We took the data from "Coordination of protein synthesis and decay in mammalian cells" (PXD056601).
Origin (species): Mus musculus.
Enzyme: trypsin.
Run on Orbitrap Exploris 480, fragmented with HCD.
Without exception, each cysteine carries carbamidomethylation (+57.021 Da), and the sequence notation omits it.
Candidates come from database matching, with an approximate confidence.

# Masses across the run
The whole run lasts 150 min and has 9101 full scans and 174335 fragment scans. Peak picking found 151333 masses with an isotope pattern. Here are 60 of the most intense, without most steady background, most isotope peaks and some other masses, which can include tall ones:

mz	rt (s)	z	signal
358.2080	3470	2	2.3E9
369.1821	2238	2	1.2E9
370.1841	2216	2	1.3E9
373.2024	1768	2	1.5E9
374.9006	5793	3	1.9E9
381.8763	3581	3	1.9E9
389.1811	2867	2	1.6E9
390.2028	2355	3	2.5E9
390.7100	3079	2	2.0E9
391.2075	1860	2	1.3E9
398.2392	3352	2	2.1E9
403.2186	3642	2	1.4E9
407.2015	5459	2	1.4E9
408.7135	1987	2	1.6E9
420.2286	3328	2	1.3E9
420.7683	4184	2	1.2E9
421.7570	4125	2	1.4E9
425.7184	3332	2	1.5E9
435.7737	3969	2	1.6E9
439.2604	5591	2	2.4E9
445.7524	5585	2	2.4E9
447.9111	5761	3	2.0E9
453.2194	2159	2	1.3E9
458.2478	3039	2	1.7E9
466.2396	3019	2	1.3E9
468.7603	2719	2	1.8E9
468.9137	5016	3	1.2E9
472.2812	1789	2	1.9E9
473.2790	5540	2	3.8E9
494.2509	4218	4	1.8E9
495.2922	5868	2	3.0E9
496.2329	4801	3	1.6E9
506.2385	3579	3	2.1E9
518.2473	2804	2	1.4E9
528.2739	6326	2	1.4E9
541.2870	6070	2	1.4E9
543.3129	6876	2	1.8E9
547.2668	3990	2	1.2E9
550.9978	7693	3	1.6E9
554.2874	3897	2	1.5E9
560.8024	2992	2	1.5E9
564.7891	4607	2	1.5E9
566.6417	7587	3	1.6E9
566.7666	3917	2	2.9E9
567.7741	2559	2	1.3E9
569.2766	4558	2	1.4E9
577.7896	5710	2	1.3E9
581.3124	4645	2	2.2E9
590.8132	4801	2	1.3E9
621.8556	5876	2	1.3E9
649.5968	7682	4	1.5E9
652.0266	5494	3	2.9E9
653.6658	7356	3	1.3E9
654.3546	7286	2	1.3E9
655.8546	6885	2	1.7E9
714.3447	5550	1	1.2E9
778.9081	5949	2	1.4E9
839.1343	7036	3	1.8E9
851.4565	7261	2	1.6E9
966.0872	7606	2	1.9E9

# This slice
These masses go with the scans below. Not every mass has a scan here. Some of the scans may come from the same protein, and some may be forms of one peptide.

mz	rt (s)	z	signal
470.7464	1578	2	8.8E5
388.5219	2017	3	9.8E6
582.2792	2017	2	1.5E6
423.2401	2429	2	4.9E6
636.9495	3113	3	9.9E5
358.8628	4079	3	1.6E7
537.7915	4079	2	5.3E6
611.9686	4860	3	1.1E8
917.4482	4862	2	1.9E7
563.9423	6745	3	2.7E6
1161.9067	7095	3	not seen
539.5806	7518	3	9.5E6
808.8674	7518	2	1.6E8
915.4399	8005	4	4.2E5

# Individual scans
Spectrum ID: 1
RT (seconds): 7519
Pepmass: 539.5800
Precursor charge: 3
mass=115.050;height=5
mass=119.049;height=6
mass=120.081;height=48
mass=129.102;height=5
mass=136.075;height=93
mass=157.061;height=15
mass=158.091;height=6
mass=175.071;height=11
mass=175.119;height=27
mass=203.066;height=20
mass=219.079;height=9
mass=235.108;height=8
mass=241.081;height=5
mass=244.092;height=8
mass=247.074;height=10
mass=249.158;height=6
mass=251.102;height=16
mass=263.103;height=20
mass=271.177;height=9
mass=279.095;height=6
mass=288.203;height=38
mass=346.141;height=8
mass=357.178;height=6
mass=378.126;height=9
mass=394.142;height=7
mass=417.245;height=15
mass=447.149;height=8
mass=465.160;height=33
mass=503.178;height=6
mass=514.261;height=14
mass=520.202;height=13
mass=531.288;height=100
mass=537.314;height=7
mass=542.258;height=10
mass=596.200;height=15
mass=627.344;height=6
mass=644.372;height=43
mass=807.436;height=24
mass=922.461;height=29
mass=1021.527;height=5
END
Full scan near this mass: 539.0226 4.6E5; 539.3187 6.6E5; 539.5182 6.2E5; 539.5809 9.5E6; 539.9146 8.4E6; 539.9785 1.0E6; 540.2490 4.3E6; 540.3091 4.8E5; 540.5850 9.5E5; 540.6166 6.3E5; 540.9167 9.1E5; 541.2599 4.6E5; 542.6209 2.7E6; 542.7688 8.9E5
Peptide matches: {"SDFDMVDYLNELR": "99%"}
Interpreted peaks: 120.081: Imm-F; 136.075: Imm-Y; 158.091: y1-NH3+; 175.071: a2+; 175.119: y1+; 203.066: b2+; 219.079: int(DM-CO); 235.108: int(DF-CO); 244.092: int(NE); 247.074: int(DM); 251.102: int(DY-CO); 263.103: int(DF); 271.177: y2-NH3+; 279.095: int(DY); 288.203: y2+; 346.141: int(DMV); 357.178: int(LNE); 378.126: int(DFD); 394.142: int(FDM); 417.245: y3+; 447.149: b4-H2O+; 465.160: b4+; 514.261: y4-NH3+; 531.288: y4+; 596.200: b5+; 627.344: y5-NH3+; 644.372: y5+; 807.436: y6+; 922.461: y7+; 1021.527: y8+

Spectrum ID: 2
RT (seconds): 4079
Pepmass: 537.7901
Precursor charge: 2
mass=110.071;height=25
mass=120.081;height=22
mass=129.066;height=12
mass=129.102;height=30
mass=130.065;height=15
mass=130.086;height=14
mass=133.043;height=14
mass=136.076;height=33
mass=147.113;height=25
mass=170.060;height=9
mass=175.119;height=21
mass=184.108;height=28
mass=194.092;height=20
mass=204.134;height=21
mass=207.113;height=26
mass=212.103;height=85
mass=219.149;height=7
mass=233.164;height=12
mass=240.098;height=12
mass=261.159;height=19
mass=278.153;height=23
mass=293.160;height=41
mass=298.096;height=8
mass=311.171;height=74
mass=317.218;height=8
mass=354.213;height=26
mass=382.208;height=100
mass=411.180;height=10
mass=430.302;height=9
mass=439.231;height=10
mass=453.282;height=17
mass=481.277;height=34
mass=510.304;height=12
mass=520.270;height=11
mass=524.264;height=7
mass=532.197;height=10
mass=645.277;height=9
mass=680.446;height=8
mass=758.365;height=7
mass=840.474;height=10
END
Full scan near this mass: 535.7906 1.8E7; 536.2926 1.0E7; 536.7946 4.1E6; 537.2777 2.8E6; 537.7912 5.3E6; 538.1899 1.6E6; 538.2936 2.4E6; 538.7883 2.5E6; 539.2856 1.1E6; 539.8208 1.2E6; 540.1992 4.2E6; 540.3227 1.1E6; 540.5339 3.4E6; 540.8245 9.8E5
Peptide matches: {"AYCHILLGK": "99%"}
Interpreted peaks: 110.071: Imm-H; 129.102: y1-H2O+; 130.086: y1-NH3+; 133.043: Imm-C(cam); 136.076: Imm-Y; 147.113: y1+; 204.134: y2+; 207.113: a2+; 317.218: y3+; 411.180: int(CHI); 430.302: y4+; 524.264: int(CHIL); 532.197: b4+; 645.277: b5+; 680.446: y6+; 758.365: b6+; 840.474: y7+

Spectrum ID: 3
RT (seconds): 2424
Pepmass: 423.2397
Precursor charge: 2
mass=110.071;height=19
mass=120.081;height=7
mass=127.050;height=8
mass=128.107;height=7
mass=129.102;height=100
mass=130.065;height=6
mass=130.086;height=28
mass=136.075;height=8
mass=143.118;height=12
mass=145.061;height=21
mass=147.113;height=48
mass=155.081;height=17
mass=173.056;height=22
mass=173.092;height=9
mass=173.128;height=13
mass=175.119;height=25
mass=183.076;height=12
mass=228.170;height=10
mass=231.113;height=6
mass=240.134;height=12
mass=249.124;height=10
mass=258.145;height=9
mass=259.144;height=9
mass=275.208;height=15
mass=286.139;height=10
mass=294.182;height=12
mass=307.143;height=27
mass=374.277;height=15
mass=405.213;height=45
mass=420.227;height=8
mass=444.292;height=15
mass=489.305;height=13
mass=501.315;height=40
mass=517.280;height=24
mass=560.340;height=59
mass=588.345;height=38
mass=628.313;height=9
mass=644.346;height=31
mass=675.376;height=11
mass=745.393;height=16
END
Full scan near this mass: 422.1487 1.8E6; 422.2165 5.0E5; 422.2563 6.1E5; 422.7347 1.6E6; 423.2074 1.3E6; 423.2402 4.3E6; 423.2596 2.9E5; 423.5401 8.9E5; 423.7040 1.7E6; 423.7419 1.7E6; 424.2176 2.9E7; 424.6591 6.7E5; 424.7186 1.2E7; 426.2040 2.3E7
Peptide matches: {"DGIADVKK": "99%"}
Interpreted peaks: 129.102: y1-H2O+; 130.086: y1-NH3+; 145.061: a2+; 147.113: y1+; 173.056: b2+; 258.145: a3+; 275.208: y2+; 286.139: b3+; 374.277: y3+; 489.305: y4+; 560.340: y5+
Likely co-fragmented peptide: DGSSGGVIR/2 at m/z 424.22, with 175.119: y1+; 444.292: y4+; 501.315: y5+; 588.345: y6+; 675.376: y7+

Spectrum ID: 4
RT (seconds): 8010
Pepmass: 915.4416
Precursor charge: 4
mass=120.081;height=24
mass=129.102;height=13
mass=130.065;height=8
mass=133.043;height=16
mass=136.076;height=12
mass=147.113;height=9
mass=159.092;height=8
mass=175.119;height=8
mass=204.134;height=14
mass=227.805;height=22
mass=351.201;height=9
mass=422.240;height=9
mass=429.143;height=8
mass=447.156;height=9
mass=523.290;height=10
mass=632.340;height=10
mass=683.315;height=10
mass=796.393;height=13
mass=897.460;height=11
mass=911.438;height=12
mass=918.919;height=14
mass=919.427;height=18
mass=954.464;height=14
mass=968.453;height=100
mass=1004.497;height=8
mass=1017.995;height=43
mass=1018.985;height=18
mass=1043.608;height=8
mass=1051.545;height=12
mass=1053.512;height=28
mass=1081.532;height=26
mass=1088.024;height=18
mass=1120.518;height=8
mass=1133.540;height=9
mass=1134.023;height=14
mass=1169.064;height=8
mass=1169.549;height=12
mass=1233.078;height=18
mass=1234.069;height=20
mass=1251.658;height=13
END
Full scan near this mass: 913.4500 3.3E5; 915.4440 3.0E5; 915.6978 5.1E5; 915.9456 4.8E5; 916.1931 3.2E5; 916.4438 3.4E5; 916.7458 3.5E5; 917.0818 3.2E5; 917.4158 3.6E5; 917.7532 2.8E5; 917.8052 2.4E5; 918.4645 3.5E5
Peptide matches: {"ILSFIDHIAGDEDHTDGVVACAAGLIGDLCTAFGK": "99%"}
Interpreted peaks: 120.081: Imm-F; 129.102: y1-H2O+; 133.043: Imm-C(cam); 147.113: y1+; 204.134: y2+; 351.201: y3+; 422.240: y4+; 523.290: y5+; 683.315: y6+; 796.393: y7+; 911.438: y8+; 918.919: b17++; 919.427: b17++ iso1; 968.453: y9+; 1017.995: b19++; 1053.512: b20++; 1081.532: y10+; 1133.540: b21++; 1169.064: b22++; 1233.078: b24++; 1251.658: y12+

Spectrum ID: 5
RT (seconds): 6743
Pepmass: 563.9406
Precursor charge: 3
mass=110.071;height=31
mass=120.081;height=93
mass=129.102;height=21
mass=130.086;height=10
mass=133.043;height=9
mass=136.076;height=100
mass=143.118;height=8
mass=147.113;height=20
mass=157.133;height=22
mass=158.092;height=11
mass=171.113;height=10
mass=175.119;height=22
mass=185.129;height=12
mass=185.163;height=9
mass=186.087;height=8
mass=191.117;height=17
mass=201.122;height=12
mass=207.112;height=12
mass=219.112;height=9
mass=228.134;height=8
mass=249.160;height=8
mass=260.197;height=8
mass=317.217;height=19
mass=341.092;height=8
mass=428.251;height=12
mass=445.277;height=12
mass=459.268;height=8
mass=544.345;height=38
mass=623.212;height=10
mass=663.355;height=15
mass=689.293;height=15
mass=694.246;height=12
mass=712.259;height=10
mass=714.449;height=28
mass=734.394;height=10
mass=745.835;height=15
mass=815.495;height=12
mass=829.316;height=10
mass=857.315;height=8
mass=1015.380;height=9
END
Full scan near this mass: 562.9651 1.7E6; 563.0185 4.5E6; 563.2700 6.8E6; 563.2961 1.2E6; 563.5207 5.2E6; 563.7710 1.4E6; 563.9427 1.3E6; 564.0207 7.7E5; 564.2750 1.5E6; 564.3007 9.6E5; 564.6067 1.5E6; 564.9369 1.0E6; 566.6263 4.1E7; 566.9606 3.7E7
Peptide matches: {"ESCLEAYTGIVQGLK and a sodium ion in place of a proton (+21.982 Da), position not fixed by the fragments": "90%"}
Interpreted peaks: 129.102: y1-H2O+; 130.086: y1-NH3+; 133.043: Imm-C(cam); 136.076: Imm-Y; 143.118: int(GI-CO); 147.113: y1+; 158.092: int(QG-CO); 171.113: int(GI); 186.087: int(QG); 228.134: int(VQ); 260.197: y2+; 317.217: y3+; 428.251: y4-NH3+; 445.277: y4+; 544.345: y5+; 623.212: b5-H2O+; 694.246: b6-H2O+; 712.259: b6+; 714.449: y7+; 815.495: y8+; 857.315: b7-H2O+; 1015.380: b9-H2O+

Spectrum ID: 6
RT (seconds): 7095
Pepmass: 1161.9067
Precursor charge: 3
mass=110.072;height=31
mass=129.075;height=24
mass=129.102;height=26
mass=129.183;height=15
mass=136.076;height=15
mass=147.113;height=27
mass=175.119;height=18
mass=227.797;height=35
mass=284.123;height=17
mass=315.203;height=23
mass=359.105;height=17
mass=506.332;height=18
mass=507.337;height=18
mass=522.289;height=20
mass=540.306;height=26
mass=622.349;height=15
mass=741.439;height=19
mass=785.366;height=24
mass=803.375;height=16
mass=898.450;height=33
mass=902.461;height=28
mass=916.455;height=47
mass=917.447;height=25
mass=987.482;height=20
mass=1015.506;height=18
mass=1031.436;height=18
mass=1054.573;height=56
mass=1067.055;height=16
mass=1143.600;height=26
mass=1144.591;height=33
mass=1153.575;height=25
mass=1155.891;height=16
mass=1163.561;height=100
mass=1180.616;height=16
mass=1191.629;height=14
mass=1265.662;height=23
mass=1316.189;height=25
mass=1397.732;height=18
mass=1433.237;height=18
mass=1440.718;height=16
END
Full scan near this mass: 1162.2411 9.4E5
Peptide matches: {"ESCLEAYTGIVQGLKGDQEN[Deamidated]VHPDVMLVQPR": "30%", "ESCLEAYTGIVQGLKGDQ[Deamidated]ENVHPDVMLVQPR": "30%", "ESCLEAYTGIVQ[Deamidated]GLKGDQENVHPDVMLVQPR": "20%", "anything else": "20%"}
The doubt is over which residue is modified.
Interpreted peaks for the leading candidate: 110.072: Imm-H; 136.076: Imm-Y; 175.119: y1+; 359.105: b3-H2O+; 1054.573: y9+; 1067.055: y19++; 1155.891: precursor-H2O+++; 1180.616: y21++; 1191.629: y10+; 1265.662: y23++; 1316.189: y24++; 1397.732: y25++; 1433.237: y26++

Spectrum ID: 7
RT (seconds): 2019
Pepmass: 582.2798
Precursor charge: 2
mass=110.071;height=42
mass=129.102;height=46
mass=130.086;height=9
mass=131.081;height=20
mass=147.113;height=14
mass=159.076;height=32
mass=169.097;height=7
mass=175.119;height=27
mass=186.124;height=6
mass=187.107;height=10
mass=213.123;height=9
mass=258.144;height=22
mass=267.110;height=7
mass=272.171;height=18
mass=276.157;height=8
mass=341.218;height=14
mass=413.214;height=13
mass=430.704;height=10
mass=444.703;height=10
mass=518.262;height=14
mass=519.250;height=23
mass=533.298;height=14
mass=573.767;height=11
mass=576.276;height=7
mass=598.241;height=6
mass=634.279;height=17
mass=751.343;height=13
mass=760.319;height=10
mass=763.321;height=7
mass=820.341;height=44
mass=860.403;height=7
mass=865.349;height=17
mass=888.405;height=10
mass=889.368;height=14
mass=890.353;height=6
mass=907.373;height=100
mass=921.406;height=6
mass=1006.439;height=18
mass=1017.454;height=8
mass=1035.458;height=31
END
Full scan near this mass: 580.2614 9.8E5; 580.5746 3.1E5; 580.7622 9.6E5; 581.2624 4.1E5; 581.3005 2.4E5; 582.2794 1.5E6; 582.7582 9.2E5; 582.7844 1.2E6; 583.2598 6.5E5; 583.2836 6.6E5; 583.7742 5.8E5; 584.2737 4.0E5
Peptide matches: {"KGICEYHEK": "99%"}
Interpreted peaks: 110.071: Imm-H; 129.102: y1-H2O+; 130.086: y1-NH3+; 147.113: y1+; 169.097: b2-NH3+; 186.124: b2+; 258.144: y2-H2O+; 276.157: y2+; 413.214: y3+; 444.703: b7++; 573.767: precursor-NH3++; 576.276: y4+; 751.343: b6+; 860.403: a7+; 865.349: y6+; 888.405: b7+; 1017.454: b8+; 1035.458: y8+

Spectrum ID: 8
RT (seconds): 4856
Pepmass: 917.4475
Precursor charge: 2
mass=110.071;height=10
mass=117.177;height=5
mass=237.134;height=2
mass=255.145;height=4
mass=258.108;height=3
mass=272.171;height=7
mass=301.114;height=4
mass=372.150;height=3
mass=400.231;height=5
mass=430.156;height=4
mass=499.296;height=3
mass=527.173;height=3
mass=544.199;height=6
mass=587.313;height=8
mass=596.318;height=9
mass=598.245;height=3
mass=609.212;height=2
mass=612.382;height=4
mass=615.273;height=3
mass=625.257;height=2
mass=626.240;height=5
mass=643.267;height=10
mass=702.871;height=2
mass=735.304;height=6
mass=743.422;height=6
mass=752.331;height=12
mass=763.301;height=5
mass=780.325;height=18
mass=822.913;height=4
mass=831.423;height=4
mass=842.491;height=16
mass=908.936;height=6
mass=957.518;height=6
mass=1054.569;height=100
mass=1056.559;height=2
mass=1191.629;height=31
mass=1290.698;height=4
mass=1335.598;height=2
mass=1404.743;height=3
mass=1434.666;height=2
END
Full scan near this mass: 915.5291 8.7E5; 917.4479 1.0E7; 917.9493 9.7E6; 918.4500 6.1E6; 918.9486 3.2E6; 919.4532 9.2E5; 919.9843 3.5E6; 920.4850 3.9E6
Peptide matches: {"GDQENVHPDVMLVQPR": "99%"}
Interpreted peaks: 110.071: Imm-H; 237.134: int(VH); 255.145: y2-NH3+; 258.108: int(QE); 272.171: y2+; 301.114: b3+; 372.150: int(QEN); 400.231: y3+; 430.156: b4+; 499.296: y4+; 527.173: b5-NH3+; 544.199: b5+; 587.313: y10-H2O++; 596.318: y10++; 612.382: y5+; 615.273: a6+; 625.257: b6-H2O+; 626.240: b6-NH3+; 643.267: b6+; 702.871: y12++; 743.422: y6+; 752.331: a7+; 763.301: b7-NH3+; 780.325: b7+; 822.913: y14-NH3++; 831.423: y14++; 842.491: y7+; 908.936: precursor-NH3++; 957.518: y8+; 1054.569: y9+; 1191.629: y10+; 1290.698: y11+; 1335.598: b12+; 1404.743: y12+; 1434.666: b13+

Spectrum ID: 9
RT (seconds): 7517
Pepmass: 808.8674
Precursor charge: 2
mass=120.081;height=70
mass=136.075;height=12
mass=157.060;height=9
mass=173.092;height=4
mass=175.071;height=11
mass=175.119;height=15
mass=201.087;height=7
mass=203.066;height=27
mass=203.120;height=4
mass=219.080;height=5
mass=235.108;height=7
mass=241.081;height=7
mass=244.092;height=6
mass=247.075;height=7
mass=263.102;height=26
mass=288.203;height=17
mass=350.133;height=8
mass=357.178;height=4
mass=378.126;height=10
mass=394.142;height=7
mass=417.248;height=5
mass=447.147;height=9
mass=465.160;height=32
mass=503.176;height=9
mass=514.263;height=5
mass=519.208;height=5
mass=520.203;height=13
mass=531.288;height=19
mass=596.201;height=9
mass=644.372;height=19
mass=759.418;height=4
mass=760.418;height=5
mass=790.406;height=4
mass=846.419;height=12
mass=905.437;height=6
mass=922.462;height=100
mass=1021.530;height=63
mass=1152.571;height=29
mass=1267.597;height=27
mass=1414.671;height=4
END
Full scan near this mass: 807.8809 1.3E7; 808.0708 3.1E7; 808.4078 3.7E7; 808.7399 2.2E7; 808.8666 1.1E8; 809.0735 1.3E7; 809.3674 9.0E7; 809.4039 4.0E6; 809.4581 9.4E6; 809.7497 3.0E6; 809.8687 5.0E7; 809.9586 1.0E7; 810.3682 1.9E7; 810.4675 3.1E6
The same neutral mass as scan 1, in a different charge state and at about the same time. Recurring here: scan 1's b5+, y1+, y2+, y3+, y4+, y5+, y7+ and y8+.
Peptide matches: {"SDFDMVDYLNELR": "99%"}
Interpreted peaks: 120.081: Imm-F; 136.075: Imm-Y; 175.071: a2+; 175.119: y1+; 203.066: b2+; 219.080: int(DM-CO); 235.108: int(DF-CO); 244.092: int(NE); 247.075: int(DM); 263.102: int(DF); 288.203: y2+; 350.133: b3+; 357.178: int(LNE); 378.126: int(DFD); 394.142: int(FDM); 417.248: y3+; 447.147: b4-H2O+; 465.160: b4+; 514.263: y4-NH3+; 531.288: y4+; 596.201: b5+; 644.372: y5+; 790.406: y6-NH3+; 905.437: y7-NH3+; 922.462: y7+; 1021.530: y8+; 1152.571: y9+; 1267.597: y10+; 1414.671: y11+

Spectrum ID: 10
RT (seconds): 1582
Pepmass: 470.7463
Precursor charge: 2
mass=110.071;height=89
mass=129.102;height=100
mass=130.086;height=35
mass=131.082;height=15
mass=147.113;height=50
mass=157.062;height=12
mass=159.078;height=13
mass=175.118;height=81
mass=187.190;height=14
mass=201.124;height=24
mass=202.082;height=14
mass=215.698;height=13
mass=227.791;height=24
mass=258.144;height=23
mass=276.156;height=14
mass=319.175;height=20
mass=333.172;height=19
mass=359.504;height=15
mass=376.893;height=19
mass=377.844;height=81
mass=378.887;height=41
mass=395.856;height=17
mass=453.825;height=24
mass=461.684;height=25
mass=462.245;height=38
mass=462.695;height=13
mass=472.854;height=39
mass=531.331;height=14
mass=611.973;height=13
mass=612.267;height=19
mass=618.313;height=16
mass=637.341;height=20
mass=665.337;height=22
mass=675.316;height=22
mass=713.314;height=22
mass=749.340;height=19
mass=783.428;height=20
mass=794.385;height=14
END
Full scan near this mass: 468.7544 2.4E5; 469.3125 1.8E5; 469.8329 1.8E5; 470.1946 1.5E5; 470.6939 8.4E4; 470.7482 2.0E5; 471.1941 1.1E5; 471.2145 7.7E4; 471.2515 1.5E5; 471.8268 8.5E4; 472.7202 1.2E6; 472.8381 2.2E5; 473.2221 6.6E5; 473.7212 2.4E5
Peptide matches: unidentified

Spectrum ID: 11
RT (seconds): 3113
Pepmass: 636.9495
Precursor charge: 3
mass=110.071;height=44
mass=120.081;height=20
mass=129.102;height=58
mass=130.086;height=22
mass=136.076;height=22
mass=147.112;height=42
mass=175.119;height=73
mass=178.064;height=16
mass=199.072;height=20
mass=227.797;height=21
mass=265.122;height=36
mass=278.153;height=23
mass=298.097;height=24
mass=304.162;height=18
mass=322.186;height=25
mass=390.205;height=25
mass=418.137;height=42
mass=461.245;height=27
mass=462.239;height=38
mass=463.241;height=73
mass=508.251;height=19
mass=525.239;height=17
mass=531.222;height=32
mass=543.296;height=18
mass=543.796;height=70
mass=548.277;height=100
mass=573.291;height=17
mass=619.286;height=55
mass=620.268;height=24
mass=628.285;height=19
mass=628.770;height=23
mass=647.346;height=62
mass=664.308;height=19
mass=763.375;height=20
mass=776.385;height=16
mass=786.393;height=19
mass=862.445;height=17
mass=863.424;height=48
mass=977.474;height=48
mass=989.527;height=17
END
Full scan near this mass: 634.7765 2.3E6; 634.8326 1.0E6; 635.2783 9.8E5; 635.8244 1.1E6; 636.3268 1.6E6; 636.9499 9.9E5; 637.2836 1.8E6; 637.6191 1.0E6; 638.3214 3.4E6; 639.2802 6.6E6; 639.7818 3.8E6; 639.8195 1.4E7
Peptide matches: {"CQEIQNGSESEVSASQR": "99%"}
Interpreted peaks: 175.119: y1+; 390.205: y3+; 418.137: b3+; 461.245: y4+; 531.222: b4+; 548.277: y5+; 647.346: y6+; 776.385: y7+; 863.424: y8+

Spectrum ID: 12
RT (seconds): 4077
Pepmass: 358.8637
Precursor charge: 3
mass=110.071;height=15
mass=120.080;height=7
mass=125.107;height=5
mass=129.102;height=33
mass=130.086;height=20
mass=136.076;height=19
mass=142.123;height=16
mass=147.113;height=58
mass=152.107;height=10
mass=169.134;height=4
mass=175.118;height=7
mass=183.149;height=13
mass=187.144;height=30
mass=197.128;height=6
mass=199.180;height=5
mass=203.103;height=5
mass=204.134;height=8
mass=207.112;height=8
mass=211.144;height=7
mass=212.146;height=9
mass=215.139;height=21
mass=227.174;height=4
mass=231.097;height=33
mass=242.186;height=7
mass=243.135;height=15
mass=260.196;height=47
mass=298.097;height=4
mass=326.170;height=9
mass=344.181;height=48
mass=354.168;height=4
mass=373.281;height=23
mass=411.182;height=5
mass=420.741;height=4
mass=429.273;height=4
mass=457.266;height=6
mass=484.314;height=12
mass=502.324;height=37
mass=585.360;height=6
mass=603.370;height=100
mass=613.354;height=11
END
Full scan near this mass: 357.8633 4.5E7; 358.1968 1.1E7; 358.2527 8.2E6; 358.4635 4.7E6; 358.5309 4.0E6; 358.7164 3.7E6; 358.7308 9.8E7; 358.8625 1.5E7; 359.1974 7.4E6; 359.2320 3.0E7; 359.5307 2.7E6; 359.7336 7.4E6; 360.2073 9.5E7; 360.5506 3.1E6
Peptide matches: {"AYCHILLGK": "90%"}
Interpreted peaks: 110.071: Imm-H; 129.102: y1-H2O+; 130.086: y1-NH3+; 136.076: Imm-Y; 147.113: y1+; 204.134: y2+; 207.112: a2+; 420.741: y7++

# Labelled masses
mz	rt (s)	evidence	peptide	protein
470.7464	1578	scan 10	unlabelled	-
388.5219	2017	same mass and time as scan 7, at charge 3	KGICEYHEK	Sugt1
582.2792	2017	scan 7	KGICEYHEK	Sugt1
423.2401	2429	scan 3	DGIADVKK	Sugt1
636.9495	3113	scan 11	CQEIQNGSESEVSASQR	Sugt1
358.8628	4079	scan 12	AYCHILLGK	Sugt1
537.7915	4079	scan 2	AYCHILLGK	Sugt1
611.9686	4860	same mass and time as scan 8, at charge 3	GDQENVHPDVMLVQPR	Kpnb1
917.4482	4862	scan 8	GDQENVHPDVMLVQPR	Kpnb1
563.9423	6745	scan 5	ESCLEAYTGIVQGLK, carrying a sodium ion in place of a proton (+21.982 Da) at an undetermined site	Kpnb1
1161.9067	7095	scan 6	ESCLEAYTGIVQGLKGDQEN[Deamidated]VHPDVMLVQPR (only a guess)	Kpnb1, if the peptide is right
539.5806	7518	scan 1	SDFDMVDYLNELR	Kpnb1
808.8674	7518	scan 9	SDFDMVDYLNELR	Kpnb1
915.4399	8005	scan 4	ILSFIDHIAGDEDHTDGVVACAAGLIGDLCTAFGK	Kpnb1

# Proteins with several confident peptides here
- Scans 1, 4, 5, 8 and 9: 4 peptides of Importin subunit beta-1 (Kpnb1, P70168). These scans cover residues 750-793 and 797-831 of its 876 residues. Scan 6 may belong here too.
- Scans 2, 3, 7, 11 and 12: 4 peptides of Protein SGT1 homolog (Sugt1, Q9CX34). These scans cover residues 52-60, 63-70, 85-93 and 122-138 of its 336 residues.